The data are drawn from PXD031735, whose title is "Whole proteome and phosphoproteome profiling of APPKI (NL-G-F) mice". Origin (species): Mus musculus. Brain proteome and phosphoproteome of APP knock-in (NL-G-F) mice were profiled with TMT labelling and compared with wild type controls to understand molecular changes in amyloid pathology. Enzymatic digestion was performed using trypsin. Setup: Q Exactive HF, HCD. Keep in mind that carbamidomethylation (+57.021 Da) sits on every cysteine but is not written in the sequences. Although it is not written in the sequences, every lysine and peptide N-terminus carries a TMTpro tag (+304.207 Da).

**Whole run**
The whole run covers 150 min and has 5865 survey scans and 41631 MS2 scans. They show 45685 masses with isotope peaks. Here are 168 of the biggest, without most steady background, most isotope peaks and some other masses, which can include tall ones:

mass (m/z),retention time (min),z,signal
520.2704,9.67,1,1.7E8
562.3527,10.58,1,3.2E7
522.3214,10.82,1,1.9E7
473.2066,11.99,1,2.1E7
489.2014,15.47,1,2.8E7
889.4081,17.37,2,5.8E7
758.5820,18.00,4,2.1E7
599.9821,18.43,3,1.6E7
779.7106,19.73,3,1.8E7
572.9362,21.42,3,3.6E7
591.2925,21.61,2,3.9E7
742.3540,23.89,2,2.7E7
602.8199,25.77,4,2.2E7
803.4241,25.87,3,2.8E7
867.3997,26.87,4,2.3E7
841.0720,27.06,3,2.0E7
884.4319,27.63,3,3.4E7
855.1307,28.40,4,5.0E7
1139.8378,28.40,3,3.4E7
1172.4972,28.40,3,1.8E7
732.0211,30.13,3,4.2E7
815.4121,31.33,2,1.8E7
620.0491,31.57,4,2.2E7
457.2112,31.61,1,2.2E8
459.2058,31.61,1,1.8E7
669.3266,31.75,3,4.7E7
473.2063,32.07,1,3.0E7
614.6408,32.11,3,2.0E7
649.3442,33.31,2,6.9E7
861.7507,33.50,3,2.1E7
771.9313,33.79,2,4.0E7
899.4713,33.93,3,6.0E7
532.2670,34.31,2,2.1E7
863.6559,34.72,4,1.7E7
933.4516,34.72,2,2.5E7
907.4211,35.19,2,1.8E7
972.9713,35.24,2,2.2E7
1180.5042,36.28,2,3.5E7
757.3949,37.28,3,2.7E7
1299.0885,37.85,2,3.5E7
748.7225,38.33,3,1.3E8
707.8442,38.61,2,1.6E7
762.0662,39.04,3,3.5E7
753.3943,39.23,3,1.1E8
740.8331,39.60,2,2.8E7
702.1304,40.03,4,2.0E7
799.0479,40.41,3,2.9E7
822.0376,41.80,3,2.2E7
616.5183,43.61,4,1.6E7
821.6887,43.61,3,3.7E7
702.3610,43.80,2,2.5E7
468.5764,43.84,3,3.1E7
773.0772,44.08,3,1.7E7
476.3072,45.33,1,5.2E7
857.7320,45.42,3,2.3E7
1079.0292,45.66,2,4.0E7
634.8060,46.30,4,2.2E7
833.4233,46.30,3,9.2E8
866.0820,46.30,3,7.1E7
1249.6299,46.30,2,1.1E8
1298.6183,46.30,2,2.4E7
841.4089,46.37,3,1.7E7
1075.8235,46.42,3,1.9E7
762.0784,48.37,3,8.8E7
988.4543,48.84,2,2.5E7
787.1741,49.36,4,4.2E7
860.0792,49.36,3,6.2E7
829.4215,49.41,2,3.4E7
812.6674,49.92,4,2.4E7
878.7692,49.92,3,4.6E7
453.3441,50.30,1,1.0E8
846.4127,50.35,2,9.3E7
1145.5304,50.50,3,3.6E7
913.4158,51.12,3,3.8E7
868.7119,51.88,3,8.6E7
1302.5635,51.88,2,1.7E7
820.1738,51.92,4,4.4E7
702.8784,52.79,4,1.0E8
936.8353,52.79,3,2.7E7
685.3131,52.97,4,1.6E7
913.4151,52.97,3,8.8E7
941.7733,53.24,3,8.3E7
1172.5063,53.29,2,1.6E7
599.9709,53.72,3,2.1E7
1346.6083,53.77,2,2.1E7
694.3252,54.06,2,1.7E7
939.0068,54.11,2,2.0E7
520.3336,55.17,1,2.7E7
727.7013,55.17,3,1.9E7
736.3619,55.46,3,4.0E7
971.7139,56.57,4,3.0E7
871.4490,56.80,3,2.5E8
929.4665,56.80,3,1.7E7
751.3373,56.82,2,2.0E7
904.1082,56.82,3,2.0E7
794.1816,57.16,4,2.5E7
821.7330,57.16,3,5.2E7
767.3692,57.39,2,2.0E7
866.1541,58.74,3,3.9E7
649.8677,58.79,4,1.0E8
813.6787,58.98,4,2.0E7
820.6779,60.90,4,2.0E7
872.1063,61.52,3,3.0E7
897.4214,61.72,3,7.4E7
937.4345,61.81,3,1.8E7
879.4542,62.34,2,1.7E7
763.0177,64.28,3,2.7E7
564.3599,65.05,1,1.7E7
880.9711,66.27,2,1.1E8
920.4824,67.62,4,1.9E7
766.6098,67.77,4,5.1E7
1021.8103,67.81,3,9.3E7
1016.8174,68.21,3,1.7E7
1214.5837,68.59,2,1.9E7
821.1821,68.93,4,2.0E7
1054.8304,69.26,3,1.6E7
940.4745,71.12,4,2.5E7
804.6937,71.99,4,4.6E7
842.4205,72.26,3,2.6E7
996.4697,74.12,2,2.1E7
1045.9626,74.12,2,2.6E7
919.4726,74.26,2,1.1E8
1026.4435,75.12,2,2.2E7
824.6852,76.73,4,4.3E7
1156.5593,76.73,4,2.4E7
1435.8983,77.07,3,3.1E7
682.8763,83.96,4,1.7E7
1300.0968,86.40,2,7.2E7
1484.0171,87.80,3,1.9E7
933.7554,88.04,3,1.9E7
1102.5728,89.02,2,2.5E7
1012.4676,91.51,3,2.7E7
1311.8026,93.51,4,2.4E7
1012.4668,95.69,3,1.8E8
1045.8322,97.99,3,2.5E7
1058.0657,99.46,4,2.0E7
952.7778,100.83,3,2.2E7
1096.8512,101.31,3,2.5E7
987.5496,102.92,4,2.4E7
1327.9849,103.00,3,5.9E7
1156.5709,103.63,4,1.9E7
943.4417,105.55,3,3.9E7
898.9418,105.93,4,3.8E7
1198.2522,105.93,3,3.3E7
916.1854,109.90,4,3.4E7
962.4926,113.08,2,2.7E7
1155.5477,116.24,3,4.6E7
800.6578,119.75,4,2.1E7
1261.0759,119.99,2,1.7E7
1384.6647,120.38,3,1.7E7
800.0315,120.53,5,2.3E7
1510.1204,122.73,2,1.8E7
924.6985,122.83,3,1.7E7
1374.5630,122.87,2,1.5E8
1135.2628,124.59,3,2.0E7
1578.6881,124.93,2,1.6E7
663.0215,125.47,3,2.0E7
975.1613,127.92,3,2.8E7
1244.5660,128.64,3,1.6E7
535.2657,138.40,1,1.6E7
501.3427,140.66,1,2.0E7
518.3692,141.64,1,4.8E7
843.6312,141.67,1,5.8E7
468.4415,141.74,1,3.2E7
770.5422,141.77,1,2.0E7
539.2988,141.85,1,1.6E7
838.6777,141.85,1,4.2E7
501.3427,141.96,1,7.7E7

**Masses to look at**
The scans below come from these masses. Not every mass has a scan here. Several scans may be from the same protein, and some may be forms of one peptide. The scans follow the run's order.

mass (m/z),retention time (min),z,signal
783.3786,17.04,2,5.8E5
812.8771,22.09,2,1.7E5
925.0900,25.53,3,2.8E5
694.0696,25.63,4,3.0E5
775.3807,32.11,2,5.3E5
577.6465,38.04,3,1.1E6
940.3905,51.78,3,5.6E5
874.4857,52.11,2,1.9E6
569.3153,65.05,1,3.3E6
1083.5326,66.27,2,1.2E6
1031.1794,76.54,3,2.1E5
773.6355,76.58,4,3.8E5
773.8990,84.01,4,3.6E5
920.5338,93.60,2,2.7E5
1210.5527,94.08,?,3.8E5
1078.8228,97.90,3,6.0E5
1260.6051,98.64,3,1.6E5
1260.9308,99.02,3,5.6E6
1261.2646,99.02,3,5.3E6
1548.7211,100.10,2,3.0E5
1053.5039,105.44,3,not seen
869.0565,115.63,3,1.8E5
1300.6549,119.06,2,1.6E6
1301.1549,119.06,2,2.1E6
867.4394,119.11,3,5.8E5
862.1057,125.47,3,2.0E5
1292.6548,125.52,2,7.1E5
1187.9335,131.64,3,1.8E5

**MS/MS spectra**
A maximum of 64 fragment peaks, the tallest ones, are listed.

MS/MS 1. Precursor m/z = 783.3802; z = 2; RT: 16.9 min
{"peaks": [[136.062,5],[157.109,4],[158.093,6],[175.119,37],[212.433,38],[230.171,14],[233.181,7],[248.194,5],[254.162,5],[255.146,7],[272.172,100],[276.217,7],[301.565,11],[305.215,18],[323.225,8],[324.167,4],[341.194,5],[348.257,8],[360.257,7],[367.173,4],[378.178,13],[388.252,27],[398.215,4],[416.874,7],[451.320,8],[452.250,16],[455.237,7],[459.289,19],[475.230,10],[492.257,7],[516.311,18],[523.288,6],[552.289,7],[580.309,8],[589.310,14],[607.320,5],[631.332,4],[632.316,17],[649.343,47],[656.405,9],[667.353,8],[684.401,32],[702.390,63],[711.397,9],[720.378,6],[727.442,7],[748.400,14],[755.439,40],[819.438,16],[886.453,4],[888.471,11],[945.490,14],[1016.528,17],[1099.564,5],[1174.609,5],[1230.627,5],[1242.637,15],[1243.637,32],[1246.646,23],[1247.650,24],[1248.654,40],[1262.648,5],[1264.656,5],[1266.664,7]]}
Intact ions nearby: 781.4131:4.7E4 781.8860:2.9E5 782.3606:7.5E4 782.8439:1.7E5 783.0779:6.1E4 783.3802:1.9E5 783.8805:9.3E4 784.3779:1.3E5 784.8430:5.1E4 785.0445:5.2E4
Best candidate: M(ox)AGPAAPPGGS(ph)PR (almost certain)
Peak annotations: 272.172 -> y2, 649.343 -> y7-98, 755.439 -> b6-64, 175.119 -> y1, 684.401 -> b5-64, 459.289 -> b2-64, 516.311 -> b3-64, 305.215 -> tag ion, 1016.528 -> y12-98, 452.250 -> b1, 819.438 -> b6, 748.400 -> b5, 945.490 -> y11-98, 888.471 -> y10-98, 580.309 -> b3, 552.289 -> y6-98, 455.237 -> y5-98, 255.146 -> y2-17, 523.288 -> b2, 158.093 -> y1-17, 720.378 -> y8-98, 254.162 -> y2-18, 341.194 -> y3-98, 157.109 -> y1-18, 398.215 -> y4-98

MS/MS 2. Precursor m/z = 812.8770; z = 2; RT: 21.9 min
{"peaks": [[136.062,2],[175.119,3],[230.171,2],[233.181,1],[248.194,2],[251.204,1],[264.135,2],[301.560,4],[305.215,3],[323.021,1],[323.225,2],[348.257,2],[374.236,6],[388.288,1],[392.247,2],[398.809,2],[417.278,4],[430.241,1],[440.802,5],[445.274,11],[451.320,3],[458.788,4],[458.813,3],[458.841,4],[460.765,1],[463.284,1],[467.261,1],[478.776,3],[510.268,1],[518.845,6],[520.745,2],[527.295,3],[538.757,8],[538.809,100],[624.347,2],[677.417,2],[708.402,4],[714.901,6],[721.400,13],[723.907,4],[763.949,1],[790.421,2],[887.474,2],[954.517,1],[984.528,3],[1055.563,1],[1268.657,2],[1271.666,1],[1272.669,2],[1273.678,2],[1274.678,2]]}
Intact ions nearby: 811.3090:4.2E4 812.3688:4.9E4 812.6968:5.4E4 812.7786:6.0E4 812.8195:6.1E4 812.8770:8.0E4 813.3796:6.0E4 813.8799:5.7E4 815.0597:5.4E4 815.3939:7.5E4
Best candidate: S(ph)APPS(ph)PPPPGTR (almost certain)
Peak annotations: 721.400 -> y7, 445.274 -> b2-98, 305.215 -> tag ion, 175.119 -> y1, 984.528 -> y10-98, 527.295 -> y5, 624.347 -> y6, 790.421 -> y8-98, 887.474 -> y9-98, 430.241 -> y4, 510.268 -> y5-17, 1055.563 -> y11-98

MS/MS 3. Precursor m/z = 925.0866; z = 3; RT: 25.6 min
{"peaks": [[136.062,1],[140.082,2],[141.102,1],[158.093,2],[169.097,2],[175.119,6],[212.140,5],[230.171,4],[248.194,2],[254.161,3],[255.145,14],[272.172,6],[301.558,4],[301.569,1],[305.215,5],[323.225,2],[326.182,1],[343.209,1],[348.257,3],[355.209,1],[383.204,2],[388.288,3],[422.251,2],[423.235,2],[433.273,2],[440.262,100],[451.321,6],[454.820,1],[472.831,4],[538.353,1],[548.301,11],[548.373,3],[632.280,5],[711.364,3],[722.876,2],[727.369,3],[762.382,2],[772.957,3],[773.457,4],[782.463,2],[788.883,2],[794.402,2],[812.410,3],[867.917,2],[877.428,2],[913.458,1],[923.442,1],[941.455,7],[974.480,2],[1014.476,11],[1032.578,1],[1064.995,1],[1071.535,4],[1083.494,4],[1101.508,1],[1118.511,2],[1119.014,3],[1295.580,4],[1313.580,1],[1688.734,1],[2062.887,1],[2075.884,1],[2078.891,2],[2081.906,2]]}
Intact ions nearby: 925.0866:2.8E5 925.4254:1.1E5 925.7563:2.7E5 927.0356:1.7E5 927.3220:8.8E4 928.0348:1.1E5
Best candidate: GADYTEPDS(ph)PREPPGGAHDPAPR (almost certain)
Peak annotations: 440.262 -> y4, 255.145 -> y2-17, 548.301 -> b3, 941.455 -> b6, 272.172 -> y2, 175.119 -> y1, 305.215 -> tag ion, 1071.535 -> y11, 254.161 -> y2-18, 711.364 -> b4, 812.410 -> b5, 727.369 -> y14(2+), 1119.014 -> b19-98(2+)+i, 423.235 -> y4-17, 2081.906 -> b17, 169.097 -> internal-PA, 974.480 -> y10, 433.273 -> b2, 794.402 -> b5-18, 383.204 -> internal-PRE, 158.093 -> y1-17, 1118.511 -> b19-98(2+), 867.917 -> y17-98(2+), 877.428 -> y9, 422.251 -> y4-18, 343.209 -> y3, 913.458 -> a6, 141.102 -> internal-PA-28, 923.442 -> b6-18, 326.182 -> y3-17, 2062.887 -> y19

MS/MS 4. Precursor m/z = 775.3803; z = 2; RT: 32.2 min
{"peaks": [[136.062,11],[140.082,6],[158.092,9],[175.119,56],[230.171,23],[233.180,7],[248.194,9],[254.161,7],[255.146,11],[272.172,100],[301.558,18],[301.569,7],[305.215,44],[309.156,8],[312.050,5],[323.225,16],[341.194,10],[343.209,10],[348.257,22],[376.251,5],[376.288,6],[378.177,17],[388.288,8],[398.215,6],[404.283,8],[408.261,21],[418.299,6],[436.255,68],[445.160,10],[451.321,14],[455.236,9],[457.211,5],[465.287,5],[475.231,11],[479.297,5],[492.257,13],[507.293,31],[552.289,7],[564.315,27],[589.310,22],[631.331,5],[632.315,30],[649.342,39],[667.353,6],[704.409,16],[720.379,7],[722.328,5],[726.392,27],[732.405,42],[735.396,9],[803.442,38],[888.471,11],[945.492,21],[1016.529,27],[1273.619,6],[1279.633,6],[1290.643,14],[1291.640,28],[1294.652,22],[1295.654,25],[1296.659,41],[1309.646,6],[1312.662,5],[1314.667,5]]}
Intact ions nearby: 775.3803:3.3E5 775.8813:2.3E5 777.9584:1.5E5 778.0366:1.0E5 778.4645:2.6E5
Relative to scan 1, the neutral mass is about 16.00 Da lighter. The peaks in common include scan 1's y1 and y2. Moved by the same mass: that scan's b1 to 436.255, b2 to 507.293, b3 to 564.315, b5 to 732.405, b6 to 803.442.
Best candidate: MAGPAAPPGGS(ph)PR (almost certain)
Peak annotations: 272.172 -> y2, 436.255 -> b1, 175.119 -> y1, 305.215 -> tag ion, 732.405 -> b5, 649.342 -> y7-98, 803.442 -> b6, 507.293 -> b2, 726.392 -> parent-98(2+), 564.315 -> b3, 1016.529 -> y12-98, 945.492 -> y11-98, 408.261 -> a1, 704.409 -> a5, 888.471 -> y10-98, 255.146 -> y2-17, 341.194 -> y3-98, 158.092 -> y1-17, 455.236 -> y5-98, 309.156 -> internal-PPGG, 254.161 -> y2-18, 720.379 -> y8-98, 552.289 -> y6-98, 398.215 -> y4-98, 479.297 -> a2

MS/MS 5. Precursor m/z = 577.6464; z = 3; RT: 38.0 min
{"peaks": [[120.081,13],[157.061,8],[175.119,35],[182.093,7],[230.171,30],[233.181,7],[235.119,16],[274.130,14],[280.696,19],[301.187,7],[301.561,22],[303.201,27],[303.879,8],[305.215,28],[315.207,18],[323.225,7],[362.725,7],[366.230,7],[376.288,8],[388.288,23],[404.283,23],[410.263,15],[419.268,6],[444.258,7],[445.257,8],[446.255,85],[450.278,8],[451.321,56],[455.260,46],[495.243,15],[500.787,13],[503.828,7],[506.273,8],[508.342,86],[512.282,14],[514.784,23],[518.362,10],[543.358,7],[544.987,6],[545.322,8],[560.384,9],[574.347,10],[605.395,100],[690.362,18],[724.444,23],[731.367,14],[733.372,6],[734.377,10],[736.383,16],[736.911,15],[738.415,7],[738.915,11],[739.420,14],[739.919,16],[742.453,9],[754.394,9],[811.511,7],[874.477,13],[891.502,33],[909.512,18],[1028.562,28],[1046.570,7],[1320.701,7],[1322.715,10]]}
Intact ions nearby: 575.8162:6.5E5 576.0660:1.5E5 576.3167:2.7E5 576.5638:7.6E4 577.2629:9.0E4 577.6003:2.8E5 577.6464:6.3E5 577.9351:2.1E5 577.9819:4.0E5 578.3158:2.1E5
Best candidate: VRS(ph)FDHPGK (almost certain)
Peak annotations: 605.395 -> y3, 508.342 -> y2, 446.255 -> b5-98(2+), 451.321 -> y1, 891.502 -> b5-98, 305.215 -> tag ion, 1028.562 -> b6-98, 303.201 -> y3(2+), 404.283 -> b1, 724.444 -> y4-18, 514.784 -> b6-98(2+), 280.696 -> b2(2+), 315.207 -> b3-98(2+), 235.119 -> internal-HP, 495.243 -> b5(2+), 120.081 -> immonium F, 560.384 -> b2, 742.453 -> y4, 376.288 -> a1, 545.322 -> parent-98(3+)+i, 543.358 -> b2-17, 544.987 -> parent-98(3+)

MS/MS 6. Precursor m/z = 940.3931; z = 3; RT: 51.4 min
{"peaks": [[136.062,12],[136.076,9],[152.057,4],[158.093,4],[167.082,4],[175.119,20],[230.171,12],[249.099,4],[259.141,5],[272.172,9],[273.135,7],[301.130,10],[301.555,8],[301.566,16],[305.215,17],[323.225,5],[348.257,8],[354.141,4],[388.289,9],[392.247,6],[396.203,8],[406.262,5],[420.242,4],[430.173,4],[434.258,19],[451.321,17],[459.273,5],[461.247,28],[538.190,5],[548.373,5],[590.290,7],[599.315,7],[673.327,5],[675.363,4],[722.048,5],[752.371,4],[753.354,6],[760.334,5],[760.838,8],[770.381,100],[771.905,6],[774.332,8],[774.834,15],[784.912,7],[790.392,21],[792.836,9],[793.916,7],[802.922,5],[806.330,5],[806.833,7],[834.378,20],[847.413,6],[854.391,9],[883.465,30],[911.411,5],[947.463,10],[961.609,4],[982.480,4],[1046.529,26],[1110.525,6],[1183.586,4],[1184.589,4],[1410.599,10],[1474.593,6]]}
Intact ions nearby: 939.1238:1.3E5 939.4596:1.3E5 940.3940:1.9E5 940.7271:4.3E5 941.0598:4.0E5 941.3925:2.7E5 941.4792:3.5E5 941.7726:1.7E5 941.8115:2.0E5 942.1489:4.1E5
Best candidate: EM(ox)GTDGYSDS(ph)EHYLPM(ox)EGQTR (about even) / EM(ox)GTDGYS(ph)DSEHYLPM(ox)EGQTR (about even)
Peak annotations for the leading candidate: 770.381 -> y7-64, 883.465 -> y8-64, 461.247 -> y4, 1046.529 -> y9-64, 790.392 -> b5-64, 834.378 -> y7, 175.119 -> y1, 434.258 -> b1, 305.215 -> tag ion, 947.463 -> y8, 136.076 -> immonium Y, 854.391 -> b5, 806.833 -> b12-98(2+)+i, 590.290 -> y5, 847.413 -> b6-64, 1474.593 -> b11-98, 1110.525 -> y9, 673.327 -> y6-64, 911.411 -> b6, 806.330 -> b12-98(2+), 406.262 -> a1, 259.141 -> y2-17, 1184.589 -> y10-64+i, 1183.586 -> y10-64, 158.093 -> y1-17, 675.363 -> b4-64, 430.173 -> internal-EHY

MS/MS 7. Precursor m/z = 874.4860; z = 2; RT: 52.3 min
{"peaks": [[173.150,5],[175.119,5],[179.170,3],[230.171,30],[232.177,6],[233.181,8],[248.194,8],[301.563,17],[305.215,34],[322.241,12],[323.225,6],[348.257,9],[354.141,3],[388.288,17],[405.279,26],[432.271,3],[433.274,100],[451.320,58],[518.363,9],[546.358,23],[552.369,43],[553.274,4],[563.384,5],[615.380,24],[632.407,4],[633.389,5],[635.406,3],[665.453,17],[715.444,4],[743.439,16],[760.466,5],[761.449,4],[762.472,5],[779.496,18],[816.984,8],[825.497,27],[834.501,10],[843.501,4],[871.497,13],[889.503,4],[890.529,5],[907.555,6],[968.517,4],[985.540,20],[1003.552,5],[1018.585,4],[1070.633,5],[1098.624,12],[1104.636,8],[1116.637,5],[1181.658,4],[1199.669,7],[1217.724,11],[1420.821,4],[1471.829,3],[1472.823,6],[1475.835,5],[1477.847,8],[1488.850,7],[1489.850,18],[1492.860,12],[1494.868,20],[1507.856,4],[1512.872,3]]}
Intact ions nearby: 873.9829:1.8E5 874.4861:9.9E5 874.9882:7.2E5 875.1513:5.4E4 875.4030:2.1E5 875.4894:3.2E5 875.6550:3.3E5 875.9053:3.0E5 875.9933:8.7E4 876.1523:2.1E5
Best candidate: QLS(ph)QQNLTK (almost certain)
Peak annotations: 433.274 -> b1, 451.320 -> y1, 552.369 -> y2, 305.215 -> tag ion, 825.497 -> parent-98(2+), 405.279 -> a1, 615.380 -> b3-98, 546.358 -> b2, 985.540 -> b6-98, 779.496 -> y4, 665.453 -> y3, 743.439 -> b4-98, 871.497 -> b5-98, 1098.624 -> b7-98, 1217.724 -> y8-98, 518.363 -> a2, 1104.636 -> y7-98, 1199.669 -> b8-98, 907.555 -> y5, 890.529 -> y5-17, 762.472 -> y4-17, 1018.585 -> y6-17

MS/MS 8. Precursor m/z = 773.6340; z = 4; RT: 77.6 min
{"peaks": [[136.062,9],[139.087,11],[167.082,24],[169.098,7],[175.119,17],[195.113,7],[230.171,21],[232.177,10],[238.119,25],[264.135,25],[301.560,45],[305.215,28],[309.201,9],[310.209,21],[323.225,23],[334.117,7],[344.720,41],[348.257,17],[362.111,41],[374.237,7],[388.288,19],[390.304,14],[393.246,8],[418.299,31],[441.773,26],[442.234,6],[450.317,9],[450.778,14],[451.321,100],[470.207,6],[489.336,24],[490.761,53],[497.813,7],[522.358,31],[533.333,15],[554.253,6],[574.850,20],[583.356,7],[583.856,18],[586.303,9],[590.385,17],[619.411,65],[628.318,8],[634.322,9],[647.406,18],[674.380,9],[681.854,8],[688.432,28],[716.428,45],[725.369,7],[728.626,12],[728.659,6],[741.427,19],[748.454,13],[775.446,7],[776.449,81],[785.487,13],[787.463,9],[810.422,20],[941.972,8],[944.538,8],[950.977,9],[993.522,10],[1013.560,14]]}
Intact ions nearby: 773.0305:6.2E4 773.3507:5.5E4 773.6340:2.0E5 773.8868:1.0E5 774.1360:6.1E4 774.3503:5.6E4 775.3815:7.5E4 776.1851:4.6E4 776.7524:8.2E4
Best candidate: LATGEPAS(ph)PHDSLGHSGLPPS(ph)PAK (almost certain)
Peak annotations: 451.321 -> y1, 776.449 -> b5, 619.411 -> y3, 490.761 -> y6(2+), 344.720 -> y4-98(2+), 362.111 -> internal-PPS(ph), 418.299 -> b1, 522.358 -> y2, 688.432 -> y4-98, 305.215 -> tag ion, 441.773 -> y6-98(2+), 489.336 -> b2, 310.209 -> y3(2+), 810.422 -> b14-98(2+), 647.406 -> b4, 590.385 -> b3, 390.304 -> a1, 1013.560 -> b8-98, 785.487 -> y5-98, 748.454 -> a5, 950.977 -> b17-98(2+), 944.538 -> b7, 681.854 -> b11-98(2+), 393.246 -> y5-98(2+), 195.113 -> internal-PP, 169.098 -> internal-PA, 725.369 -> b12-98(2+), 442.234 -> y5(2+)

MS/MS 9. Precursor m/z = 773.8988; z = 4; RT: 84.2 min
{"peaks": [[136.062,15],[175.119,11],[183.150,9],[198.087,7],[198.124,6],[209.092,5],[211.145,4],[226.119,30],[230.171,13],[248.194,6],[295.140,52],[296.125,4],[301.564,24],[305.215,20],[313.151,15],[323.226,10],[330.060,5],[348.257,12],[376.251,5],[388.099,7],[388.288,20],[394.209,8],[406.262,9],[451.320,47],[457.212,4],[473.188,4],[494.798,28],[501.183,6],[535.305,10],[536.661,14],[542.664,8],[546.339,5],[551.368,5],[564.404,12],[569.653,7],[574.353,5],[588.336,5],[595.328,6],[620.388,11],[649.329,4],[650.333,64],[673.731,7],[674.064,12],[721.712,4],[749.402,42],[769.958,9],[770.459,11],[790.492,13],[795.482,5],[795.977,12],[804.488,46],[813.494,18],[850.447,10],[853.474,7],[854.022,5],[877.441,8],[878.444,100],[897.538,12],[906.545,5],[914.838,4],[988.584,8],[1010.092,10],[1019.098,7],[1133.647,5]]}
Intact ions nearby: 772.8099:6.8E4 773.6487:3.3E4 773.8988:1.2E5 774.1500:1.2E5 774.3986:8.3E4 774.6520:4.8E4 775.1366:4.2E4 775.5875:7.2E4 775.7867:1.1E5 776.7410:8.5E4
Best candidate: TEDVEPQSVPLLARS(ph)PS(ph)TNRK (less likely) / TEDVEPQSVPLLARS(ph)PST(ph)NRK (less likely) / TEDVEPQS(ph)VPLLARSPS(ph)TNRK (less likely) / TEDVEPQS(ph)VPLLARSPST(ph)NRK (less likely)
Peak annotations for the leading candidate: 878.444 -> b5, 650.333 -> b3, 295.140 -> internal-PQS-18, 451.320 -> y1, 749.402 -> b4, 494.798 -> y6-98(2+), 305.215 -> tag ion, 313.151 -> internal-PQS, 850.447 -> a5, 535.305 -> b2, 406.262 -> b1, 988.584 -> y6-98, 853.474 -> y12-98(2+), 551.368 -> internal-PLLAR, 473.188 -> internal-EDVE

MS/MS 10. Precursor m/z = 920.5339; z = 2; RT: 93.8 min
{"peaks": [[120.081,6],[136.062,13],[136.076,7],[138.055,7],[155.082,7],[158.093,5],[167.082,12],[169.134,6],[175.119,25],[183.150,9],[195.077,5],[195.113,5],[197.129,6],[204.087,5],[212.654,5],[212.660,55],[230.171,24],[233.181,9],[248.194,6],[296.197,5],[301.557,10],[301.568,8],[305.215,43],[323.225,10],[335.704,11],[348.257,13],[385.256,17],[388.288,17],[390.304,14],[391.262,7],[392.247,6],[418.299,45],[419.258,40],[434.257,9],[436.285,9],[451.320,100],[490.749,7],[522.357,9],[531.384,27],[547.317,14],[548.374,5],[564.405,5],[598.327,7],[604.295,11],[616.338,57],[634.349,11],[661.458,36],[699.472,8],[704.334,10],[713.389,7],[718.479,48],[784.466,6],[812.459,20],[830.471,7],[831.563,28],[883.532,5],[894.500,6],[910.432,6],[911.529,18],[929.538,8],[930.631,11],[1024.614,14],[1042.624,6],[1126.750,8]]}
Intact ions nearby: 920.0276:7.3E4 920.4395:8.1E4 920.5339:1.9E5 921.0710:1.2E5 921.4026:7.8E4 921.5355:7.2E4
Best candidate: NQS(ph)PVVLGPIK (almost certain)
Peak annotations: 451.320 -> y1, 616.338 -> b3-98, 718.479 -> y4, 305.215 -> tag ion, 419.258 -> b1, 661.458 -> y3, 831.563 -> y5, 812.459 -> b5-98, 911.529 -> parent-18(2+), 547.317 -> b2, 1024.614 -> b7-98, 930.631 -> y6, 1126.750 -> y8, 713.389 -> b4-98, 155.082 -> internal-GP, 391.262 -> a1, 169.134 -> internal-PV-28, 197.129 -> internal-PV, 910.432 -> b5, 564.405 -> y2, 296.197 -> internal-PVV

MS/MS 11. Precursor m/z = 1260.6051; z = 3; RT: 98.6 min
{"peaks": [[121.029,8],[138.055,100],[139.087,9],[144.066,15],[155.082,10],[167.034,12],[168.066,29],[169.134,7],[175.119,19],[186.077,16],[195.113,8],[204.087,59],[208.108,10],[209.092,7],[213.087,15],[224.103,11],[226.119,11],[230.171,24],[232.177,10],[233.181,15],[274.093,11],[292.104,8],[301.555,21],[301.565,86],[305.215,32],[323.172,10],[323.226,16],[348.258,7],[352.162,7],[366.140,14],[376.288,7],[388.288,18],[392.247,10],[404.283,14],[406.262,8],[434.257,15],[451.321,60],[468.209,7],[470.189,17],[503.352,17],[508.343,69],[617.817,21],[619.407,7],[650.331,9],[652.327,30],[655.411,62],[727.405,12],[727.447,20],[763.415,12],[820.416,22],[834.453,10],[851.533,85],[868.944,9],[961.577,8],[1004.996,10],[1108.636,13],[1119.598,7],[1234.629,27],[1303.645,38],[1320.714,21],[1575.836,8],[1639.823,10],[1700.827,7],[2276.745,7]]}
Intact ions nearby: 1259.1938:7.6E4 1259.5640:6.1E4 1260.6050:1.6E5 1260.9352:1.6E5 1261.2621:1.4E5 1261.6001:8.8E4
Best candidate: EESLAREDS(ph)PLGS(ph)PGSQPGTPDEQPVFGK (more likely than not) / EESLAREDS(ph)PLGSPGS(ph)QPGTPDEQPVFGK (less likely)
Peak annotations for the leading candidate: 851.533 -> y5, 508.343 -> y2, 655.411 -> y3, 451.321 -> y1, 1303.645 -> b9-98, 305.215 -> tag ion, 652.327 -> b9-98(2+), 1234.629 -> b8, 1320.714 -> y9, 617.817 -> b8(2+), 470.189 -> internal-PDEQ, 434.257 -> b1, 1108.636 -> y7, 763.415 -> b4, 834.453 -> b5, 650.331 -> b3, 1575.836 -> y12, 406.262 -> a1, 468.209 -> internal-PGTPD, 1119.598 -> b7

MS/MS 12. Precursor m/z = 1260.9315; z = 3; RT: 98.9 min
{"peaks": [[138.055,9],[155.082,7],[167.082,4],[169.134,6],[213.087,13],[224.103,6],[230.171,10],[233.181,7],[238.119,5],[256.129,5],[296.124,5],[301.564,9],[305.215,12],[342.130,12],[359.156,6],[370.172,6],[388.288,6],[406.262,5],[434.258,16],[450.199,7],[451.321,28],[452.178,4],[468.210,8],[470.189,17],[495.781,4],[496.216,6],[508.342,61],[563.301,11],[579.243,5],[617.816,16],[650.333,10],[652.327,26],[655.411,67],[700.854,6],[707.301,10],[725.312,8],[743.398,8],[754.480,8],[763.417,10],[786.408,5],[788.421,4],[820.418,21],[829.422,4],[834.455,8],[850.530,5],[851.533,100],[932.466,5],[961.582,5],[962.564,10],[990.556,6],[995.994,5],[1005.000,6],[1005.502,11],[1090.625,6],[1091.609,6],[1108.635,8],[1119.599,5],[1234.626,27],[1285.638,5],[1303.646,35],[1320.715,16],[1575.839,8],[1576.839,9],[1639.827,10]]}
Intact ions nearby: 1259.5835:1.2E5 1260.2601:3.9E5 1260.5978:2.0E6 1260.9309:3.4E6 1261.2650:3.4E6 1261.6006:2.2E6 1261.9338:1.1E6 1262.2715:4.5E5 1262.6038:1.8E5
Best candidate: EESLAREDS(ph)PLGSPGS(ph)QPGTPDEQPVFGK picked at isotope +1 (more likely than not) / EESLAREDS(ph)PLGS(ph)PGSQPGTPDEQPVFGK picked at isotope +1 (less likely)
Peak annotations for the leading candidate: 851.533 -> y5, 655.411 -> y3, 508.342 -> y2, 1303.646 -> b9-98, 451.321 -> y1, 1234.626 -> b8, 652.327 -> b9-98(2+), 470.189 -> internal-PDEQ, 617.816 -> b8(2+), 1320.715 -> y9, 434.258 -> b1, 213.087 -> internal-PD, 305.215 -> tag ion, 342.130 -> internal-PDE, 563.301 -> b2, 962.564 -> y6-17, 650.333 -> b3, 763.417 -> b4, 1576.839 -> y12+i, 1108.635 -> y7, 1575.839 -> y12, 468.210 -> internal-PGTPD, 834.455 -> b5, 754.480 -> y4, 155.082 -> internal-PG, 1090.625 -> y7-18, 700.854 -> b10-98(2+), 1091.609 -> y7-17, 990.556 -> b6, 406.262 -> a1, 238.119 -> internal-PGT-18, 256.129 -> internal-PGT, 1119.599 -> b7, 829.422 -> b13-98(2+), 495.781 -> b6(2+), 788.421 -> y12(2+)

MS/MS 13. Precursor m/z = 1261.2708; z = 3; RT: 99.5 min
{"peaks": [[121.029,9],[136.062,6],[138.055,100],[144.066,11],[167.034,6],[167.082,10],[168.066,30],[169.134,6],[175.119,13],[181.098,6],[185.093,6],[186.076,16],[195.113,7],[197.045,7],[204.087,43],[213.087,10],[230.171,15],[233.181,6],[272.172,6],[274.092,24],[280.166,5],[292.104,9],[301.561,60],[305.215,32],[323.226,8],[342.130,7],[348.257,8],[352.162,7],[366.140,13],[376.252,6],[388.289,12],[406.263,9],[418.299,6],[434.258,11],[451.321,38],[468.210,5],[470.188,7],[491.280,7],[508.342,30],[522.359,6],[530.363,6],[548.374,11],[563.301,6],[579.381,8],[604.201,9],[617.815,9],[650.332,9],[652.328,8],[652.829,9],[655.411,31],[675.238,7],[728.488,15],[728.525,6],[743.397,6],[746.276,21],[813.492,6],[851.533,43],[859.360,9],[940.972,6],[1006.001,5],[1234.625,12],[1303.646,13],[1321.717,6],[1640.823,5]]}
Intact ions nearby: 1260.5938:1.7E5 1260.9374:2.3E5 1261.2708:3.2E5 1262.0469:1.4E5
Best candidate: EESLAREDS(ph)PLGS(ph)PGSQPGTPDEQPVFGK picked at isotope +2 (about even) / EESLAREDS(ph)PLGSPGSQPGT(ph)PDEQPVFGK picked at isotope +2 (less likely) / EESLAREDS(ph)PLGSPGS(ph)QPGTPDEQPVFGK picked at isotope +2 (less likely)
Peak annotations for the leading candidate: 851.533 -> y5, 451.321 -> y1, 305.215 -> tag ion, 655.411 -> y3, 508.342 -> y2, 1303.646 -> b9-98, 1234.625 -> b8, 434.258 -> b1, 652.829 -> b9-98(2+)+i, 650.332 -> b3, 406.263 -> a1, 617.815 -> b8(2+), 652.328 -> b9-98(2+), 342.130 -> internal-PDE, 470.188 -> internal-PDEQ, 563.301 -> b2, 468.210 -> internal-PGTPD

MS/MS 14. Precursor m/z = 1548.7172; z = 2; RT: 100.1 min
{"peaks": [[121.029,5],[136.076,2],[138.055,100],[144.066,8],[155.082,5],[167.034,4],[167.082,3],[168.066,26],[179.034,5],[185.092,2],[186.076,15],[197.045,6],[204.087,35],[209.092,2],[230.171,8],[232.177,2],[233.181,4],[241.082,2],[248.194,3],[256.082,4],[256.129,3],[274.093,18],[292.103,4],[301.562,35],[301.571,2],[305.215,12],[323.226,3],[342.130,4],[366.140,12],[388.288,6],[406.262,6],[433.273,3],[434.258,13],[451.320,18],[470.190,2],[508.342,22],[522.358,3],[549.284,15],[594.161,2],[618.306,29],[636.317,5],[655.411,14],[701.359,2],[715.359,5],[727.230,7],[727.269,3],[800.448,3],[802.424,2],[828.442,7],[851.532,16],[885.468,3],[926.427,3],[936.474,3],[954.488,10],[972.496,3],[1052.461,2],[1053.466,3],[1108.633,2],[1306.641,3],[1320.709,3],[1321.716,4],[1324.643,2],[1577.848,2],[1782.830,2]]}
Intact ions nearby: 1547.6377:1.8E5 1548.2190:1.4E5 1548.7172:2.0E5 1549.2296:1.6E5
Best candidate: EDS(ph)PLGSPGSQPGT(ph)PDEQPVFGK picked at isotope +2 (more likely than not) / EDS(ph)PLGSPGS(ph)QPGTPDEQPVFGK picked at isotope +2 (less likely) / EDSPLGS(ph)PGSQPGT(ph)PDEQPVFGK picked at isotope +2 (less likely)
Peak annotations for the leading candidate: 618.306 -> b3-98, 508.342 -> y2, 451.320 -> y1, 851.532 -> y5, 549.284 -> b2, 655.411 -> y3, 434.258 -> b1, 305.215 -> tag ion, 828.442 -> b5-98, 406.262 -> a1, 715.359 -> b4-98, 1321.716 -> y9+i, 342.130 -> internal-PDE, 1053.466 -> b7-18+i, 972.496 -> b7-98, 1320.709 -> y9, 885.468 -> b6-98, 926.427 -> b5, 1052.461 -> b7-18, 470.190 -> internal-PDEQ, 1108.633 -> y7

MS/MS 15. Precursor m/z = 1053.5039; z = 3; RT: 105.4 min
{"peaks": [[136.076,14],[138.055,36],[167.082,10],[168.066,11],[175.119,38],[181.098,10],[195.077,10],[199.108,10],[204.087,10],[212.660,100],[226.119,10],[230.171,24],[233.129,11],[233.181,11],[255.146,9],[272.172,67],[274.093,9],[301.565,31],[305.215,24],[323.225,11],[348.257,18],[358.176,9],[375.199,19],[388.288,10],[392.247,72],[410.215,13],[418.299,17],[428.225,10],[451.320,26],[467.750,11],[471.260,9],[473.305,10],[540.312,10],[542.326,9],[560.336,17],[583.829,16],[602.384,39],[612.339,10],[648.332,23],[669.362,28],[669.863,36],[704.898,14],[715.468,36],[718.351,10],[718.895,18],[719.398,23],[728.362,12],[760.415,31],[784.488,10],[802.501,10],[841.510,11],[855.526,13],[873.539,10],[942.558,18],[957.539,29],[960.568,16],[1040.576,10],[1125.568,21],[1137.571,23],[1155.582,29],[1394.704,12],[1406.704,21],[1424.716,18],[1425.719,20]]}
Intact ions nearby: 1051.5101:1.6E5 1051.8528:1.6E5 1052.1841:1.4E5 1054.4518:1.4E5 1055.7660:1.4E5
Best candidate: SPLLSASHS(ph)GNVTPTAPPYLQESS(ph)PR picked at isotope +1 (about even) / SPLLSAS(ph)HSGNVTPTAPPYLQESS(ph)PR picked at isotope +1 (less likely) / SPLLSASHS(ph)GNVTPTAPPYLQES(ph)SPR picked at isotope +1 (less likely) / SPLLSAS(ph)HSGNVTPTAPPYLQES(ph)SPR picked at isotope +1 (less likely)
Peak annotations for the leading candidate: 392.247 -> b1, 272.172 -> y2, 602.384 -> b3, 175.119 -> y1, 669.863 -> b11-98(2+)+i, 715.468 -> b4, 1155.582 -> y10-98, 669.362 -> b11-98(2+), 305.215 -> tag ion, 719.398 -> b12-98(2+)+i, 1425.719 -> y13-98+i, 718.895 -> b12-98(2+), 942.558 -> b7-18, 1424.716 -> y13-98, 583.829 -> b9-98(2+), 960.568 -> b7, 136.076 -> immonium Y, 855.526 -> b6-18, 728.362 -> internal-PPYLQE, 540.312 -> b8-18(2+), 612.339 -> b10-98(2+), 873.539 -> b6, 784.488 -> b5-18, 802.501 -> b5, 181.098 -> internal-TP-18, 199.108 -> internal-TP, 718.351 -> b11(2+), 428.225 -> y4-98, 358.176 -> internal-PPY, 255.146 -> y2-17, 471.260 -> internal-PPYL

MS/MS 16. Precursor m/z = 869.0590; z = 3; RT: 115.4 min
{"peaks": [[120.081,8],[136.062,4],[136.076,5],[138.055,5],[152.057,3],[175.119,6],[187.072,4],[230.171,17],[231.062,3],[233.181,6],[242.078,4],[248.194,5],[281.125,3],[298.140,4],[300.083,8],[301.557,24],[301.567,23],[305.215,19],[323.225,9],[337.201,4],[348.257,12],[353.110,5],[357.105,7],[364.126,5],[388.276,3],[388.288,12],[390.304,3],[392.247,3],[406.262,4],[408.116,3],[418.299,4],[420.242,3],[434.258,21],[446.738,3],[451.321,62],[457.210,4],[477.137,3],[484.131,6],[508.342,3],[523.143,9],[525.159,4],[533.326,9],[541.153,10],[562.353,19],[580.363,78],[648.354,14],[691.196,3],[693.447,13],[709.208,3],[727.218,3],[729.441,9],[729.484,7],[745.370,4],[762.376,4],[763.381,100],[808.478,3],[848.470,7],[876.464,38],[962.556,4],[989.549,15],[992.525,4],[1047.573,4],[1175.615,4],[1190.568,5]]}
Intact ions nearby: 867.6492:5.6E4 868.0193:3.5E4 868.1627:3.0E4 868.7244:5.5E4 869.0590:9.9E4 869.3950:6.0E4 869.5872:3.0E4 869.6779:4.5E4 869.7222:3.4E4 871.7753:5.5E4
Best candidate: EVDDILGEGS(ph)DDS(ph)DIEK picked at isotope +1 (almost certain)
Peak annotations: 763.381 -> b4, 580.363 -> y2, 451.321 -> y1, 876.464 -> b5, 434.258 -> b1, 305.215 -> tag ion, 562.353 -> y2-18, 989.549 -> b6, 648.354 -> b3, 693.447 -> y3, 533.326 -> b2, 848.470 -> a5, 992.525 -> y6-98, 525.159 -> internal-S(ph)DIE, 1175.615 -> b8, 745.370 -> b4-18, 187.072 -> internal-GE, 406.262 -> a1, 231.062 -> internal-DD, 808.478 -> y4

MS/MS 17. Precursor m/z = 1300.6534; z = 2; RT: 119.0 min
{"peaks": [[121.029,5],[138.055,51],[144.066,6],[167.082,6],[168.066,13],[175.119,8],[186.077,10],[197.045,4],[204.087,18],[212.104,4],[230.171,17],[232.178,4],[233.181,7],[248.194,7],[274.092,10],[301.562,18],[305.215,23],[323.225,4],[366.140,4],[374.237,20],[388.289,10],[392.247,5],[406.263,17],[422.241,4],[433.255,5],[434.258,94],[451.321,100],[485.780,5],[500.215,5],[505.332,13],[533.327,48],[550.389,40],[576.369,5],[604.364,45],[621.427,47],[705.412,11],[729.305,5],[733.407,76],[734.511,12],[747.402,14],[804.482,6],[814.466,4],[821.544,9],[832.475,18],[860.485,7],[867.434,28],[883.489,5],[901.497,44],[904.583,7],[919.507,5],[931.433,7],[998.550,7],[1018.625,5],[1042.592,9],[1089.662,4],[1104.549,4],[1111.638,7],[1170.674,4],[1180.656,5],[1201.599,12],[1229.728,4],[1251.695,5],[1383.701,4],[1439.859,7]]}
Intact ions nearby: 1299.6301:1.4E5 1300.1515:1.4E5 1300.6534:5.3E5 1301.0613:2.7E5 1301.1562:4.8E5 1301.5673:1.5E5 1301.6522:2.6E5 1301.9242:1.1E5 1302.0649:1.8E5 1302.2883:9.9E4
Best candidate: EVAEVS(ph)PLS(ph)AANM(ox)SIAVK (almost certain)
Peak annotations: 451.321 -> y1, 434.258 -> b1, 733.407 -> b4, 533.327 -> b2, 621.427 -> y3, 604.364 -> b3, 901.497 -> b6-98, 550.389 -> y2, 305.215 -> tag ion, 832.475 -> b5, 406.263 -> a1, 505.332 -> a2, 734.511 -> y4, 705.412 -> a4, 821.544 -> y5, 904.583 -> y6-64, 1111.638 -> b8-98, 998.550 -> b7-98, 804.482 -> a5, 1018.625 -> y7-64, 576.369 -> a3, 1089.662 -> y8-64, 814.466 -> b5-18

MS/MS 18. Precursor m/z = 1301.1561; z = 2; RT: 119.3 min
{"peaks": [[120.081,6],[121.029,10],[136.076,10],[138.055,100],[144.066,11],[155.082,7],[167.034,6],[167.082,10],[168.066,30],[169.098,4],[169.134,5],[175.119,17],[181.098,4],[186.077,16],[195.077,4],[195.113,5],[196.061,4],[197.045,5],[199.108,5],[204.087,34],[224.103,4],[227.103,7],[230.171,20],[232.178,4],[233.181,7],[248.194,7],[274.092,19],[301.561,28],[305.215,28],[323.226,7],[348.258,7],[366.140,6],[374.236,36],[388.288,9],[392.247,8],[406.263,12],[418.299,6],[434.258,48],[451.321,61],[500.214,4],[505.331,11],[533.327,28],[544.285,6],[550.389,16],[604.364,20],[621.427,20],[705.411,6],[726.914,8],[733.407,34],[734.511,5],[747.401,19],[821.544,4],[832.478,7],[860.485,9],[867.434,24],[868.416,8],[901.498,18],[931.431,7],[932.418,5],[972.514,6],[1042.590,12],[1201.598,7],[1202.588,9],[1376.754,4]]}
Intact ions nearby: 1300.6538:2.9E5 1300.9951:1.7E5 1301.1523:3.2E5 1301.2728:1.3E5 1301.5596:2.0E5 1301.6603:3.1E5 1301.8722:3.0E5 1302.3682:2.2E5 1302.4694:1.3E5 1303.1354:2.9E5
Best candidate: EVAEVS(ph)PLS(ph)AANM(ox)SIAVK picked at isotope +1 (almost certain)
Peak annotations: 451.321 -> y1, 434.258 -> b1, 733.407 -> b4, 533.327 -> b2, 305.215 -> tag ion, 604.364 -> b3, 621.427 -> y3, 901.498 -> b6-98, 550.389 -> y2, 406.263 -> a1, 505.331 -> a2, 832.478 -> b5, 705.411 -> a4, 734.511 -> y4, 821.544 -> y5

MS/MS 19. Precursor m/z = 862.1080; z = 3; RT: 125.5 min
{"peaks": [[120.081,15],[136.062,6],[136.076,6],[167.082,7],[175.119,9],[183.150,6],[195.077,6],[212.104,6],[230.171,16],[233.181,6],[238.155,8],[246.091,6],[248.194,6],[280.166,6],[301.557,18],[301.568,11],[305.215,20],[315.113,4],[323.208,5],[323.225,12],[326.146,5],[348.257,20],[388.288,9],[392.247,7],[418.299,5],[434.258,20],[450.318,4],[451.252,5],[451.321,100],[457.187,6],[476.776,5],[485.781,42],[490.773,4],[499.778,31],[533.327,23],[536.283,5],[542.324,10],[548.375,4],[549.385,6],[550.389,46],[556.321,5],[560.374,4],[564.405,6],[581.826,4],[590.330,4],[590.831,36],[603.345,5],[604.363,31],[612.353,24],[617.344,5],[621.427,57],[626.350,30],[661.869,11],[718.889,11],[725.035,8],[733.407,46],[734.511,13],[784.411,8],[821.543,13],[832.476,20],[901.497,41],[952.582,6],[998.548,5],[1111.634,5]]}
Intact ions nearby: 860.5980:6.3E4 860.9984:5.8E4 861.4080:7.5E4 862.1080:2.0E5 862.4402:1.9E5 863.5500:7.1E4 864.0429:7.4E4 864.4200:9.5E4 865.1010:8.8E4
Compared with scan 17, this peptide measures about 15.99 Da lighter. The peaks in common include that scan's b3, b4, b5, y1, y2, y3, y4 and y5.
Best candidate: EVAEVS(ph)PLS(ph)AANMSIAVK (almost certain)
Peak annotations: 451.321 -> y1, 621.427 -> y3, 550.389 -> y2, 733.407 -> b4, 901.497 -> b6-98, 604.363 -> b3, 533.327 -> b2, 434.258 -> b1, 832.476 -> b5, 305.215 -> tag ion, 821.543 -> y5, 734.511 -> y4, 784.411 -> y12-18(2+), 246.091 -> internal-NM, 952.582 -> y6, 998.548 -> b7-98, 1111.634 -> b8-98

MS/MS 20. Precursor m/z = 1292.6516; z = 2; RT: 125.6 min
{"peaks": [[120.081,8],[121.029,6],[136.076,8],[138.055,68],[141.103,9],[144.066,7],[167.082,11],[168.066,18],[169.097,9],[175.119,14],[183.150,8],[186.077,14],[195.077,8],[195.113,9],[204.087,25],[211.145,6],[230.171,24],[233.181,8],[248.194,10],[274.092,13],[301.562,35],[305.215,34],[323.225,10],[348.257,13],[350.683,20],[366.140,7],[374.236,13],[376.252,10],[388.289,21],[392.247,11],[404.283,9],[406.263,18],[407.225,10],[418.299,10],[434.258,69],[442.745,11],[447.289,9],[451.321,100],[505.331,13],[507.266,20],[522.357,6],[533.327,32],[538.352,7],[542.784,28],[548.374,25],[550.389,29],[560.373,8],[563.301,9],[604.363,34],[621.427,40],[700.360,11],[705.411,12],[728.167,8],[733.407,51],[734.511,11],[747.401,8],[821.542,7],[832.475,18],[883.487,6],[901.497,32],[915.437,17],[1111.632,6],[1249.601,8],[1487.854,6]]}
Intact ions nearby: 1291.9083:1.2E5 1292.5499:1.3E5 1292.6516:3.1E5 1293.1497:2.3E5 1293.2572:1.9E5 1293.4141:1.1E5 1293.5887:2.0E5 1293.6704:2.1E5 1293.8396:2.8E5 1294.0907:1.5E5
Same neutral mass as scan 19, in a different charge state and at about the same time. Recurring here: that scan's b3, b4, b5, y1, y2, y3, y4 and y5.
Best candidate: EVAEVS(ph)PLS(ph)AANMSIAVK (almost certain)
Peak annotations: 451.321 -> y1, 434.258 -> b1, 733.407 -> b4, 621.427 -> y3, 305.215 -> tag ion, 604.363 -> b3, 901.497 -> b6-98, 533.327 -> b2, 550.389 -> y2, 406.263 -> a1, 832.475 -> b5, 505.331 -> a2, 705.411 -> a4, 734.511 -> y4, 183.150 -> internal-PL-28, 821.542 -> y5, 1487.854 -> y12-98, 211.145 -> internal-PL, 1111.632 -> b8-98

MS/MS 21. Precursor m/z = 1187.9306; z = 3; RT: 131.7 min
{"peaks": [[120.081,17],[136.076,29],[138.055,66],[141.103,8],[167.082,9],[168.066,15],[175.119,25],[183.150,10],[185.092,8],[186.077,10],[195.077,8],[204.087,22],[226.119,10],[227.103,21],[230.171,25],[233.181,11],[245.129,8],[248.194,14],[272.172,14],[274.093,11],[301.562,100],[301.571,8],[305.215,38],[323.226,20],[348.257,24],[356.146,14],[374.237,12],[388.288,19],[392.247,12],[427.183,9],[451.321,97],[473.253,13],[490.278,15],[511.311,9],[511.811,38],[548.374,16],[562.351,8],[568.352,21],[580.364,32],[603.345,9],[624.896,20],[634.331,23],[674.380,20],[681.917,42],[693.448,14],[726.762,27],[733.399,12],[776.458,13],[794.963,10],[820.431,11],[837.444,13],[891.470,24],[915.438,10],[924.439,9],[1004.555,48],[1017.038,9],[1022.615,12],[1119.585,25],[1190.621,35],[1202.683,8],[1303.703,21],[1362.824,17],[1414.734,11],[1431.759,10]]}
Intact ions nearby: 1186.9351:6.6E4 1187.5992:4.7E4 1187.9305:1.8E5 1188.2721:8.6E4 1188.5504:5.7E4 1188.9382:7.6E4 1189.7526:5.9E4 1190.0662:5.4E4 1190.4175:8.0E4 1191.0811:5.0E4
Best candidate: SKT(ph)DLLNPEEAEDQLADIASVGSPFAR (about even) / S(ph)KTDLLNPEEAEDQLADIASVGSPFAR (less likely)
Peak annotations for the leading candidate: 1004.555 -> y10, 681.917 -> b7-98(2+), 305.215 -> tag ion, 511.811 -> b4-98(2+), 1190.621 -> y12, 175.119 -> y1, 1119.585 -> y11, 891.470 -> y9, 634.331 -> y6, 1303.703 -> y13, 568.352 -> b5-98(2+), 624.896 -> b6-98(2+), 1362.824 -> b7-98, 120.081 -> immonium F, 490.278 -> y4, 356.146 -> internal-PEE, 473.253 -> y4-17, 733.399 -> y7, 392.247 -> b1, 1022.615 -> b4-98, 820.431 -> y8, 1414.734 -> y14-17, 1431.759 -> y14, 794.963 -> b9-98(2+), 1017.038 -> b13-98(2+), 427.183 -> internal-PEEA

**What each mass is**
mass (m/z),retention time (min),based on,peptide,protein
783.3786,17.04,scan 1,M(ox)AGPAAPPGGS(ph)PR,Cacna1a
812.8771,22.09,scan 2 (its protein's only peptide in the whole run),S(ph)APPS(ph)PPPPGTR,Gpsm3 (rests on one peptide)
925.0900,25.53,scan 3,GADYTEPDS(ph)PREPPGGAHDPAPR,Cacna1a
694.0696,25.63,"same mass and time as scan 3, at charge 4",GADYTEPDS(ph)PREPPGGAHDPAPR,Cacna1a
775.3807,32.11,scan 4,MAGPAAPPGGS(ph)PR,Cacna1a
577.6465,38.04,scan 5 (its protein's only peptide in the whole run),VRS(ph)FDHPGK,Pank4 (rests on one peptide)
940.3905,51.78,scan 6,EM(ox)GTDGYSDS(ph)EHYLPM(ox)EGQTR (site uncertain),Cacna1a
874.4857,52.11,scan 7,QLS(ph)QQNLTK,Apc
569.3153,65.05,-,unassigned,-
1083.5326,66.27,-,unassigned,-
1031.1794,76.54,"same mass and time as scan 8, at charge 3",LATGEPAS(ph)PHDSLGHSGLPPS(ph)PAK,Cacna1a
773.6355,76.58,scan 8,LATGEPAS(ph)PHDSLGHSGLPPS(ph)PAK,Cacna1a
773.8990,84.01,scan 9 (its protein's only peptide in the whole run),TEDVEPQSVPLLARS(ph)PS(ph)TNRK (site uncertain),Ptpra (rests on one peptide)
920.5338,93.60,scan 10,NQS(ph)PVVLGPIK,Map6
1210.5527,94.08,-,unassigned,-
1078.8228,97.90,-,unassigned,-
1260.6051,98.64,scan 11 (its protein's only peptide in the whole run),EESLAREDS(ph)PLGS(ph)PGSQPGTPDEQPVFGK (site uncertain),Ermn (rests on one peptide)
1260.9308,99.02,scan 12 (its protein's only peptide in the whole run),EESLAREDS(ph)PLGSPGS(ph)QPGTPDEQPVFGK picked at isotope +1 (site uncertain),Ermn (rests on one peptide)
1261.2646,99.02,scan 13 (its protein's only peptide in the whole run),EESLAREDS(ph)PLGS(ph)PGSQPGTPDEQPVFGK picked at isotope +2 (site uncertain),Ermn (rests on one peptide)
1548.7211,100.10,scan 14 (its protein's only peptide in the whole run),EDS(ph)PLGSPGSQPGT(ph)PDEQPVFGK picked at isotope +2 (site uncertain),Ermn (rests on one peptide)
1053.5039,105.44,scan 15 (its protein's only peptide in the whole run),SPLLSASHS(ph)GNVTPTAPPYLQESS(ph)PR picked at isotope +1 (site uncertain),Pip4p2 (rests on one peptide)
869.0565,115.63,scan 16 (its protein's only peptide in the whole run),EVDDILGEGS(ph)DDS(ph)DIEK picked at isotope +1,Ctdp1 (rests on one peptide)
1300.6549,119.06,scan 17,EVAEVS(ph)PLS(ph)AANM(ox)SIAVK,Cacna1a
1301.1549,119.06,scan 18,EVAEVS(ph)PLS(ph)AANM(ox)SIAVK picked at isotope +1,Cacna1a
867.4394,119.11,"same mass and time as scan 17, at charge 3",EVAEVS(ph)PLS(ph)AANM(ox)SIAVK,Cacna1a
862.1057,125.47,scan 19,EVAEVS(ph)PLS(ph)AANMSIAVK,Cacna1a
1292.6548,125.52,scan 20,EVAEVS(ph)PLS(ph)AANMSIAVK,Cacna1a
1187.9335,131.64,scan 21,SKT(ph)DLLNPEEAEDQLADIASVGSPFAR (site uncertain),Cacna1a

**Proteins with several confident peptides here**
- Scans 1, 3, 4, 6, 8, 17, 18, 19, 20 and 21: 6 peptides of Voltage-dependent P/Q-type calcium channel subunit alpha-1A (Cacna1a, P97445). These scans cover residues 431-457, 747-764, 1031-1054, 2021-2041, 2263-2275 and 2295-2317 of its 2368 residues.
- Scans 11, 12, 13 and 14: 2 peptides of Ermin (Ermn, Q5EBJ4). These scans cover residues 215-243 of its 281 residues.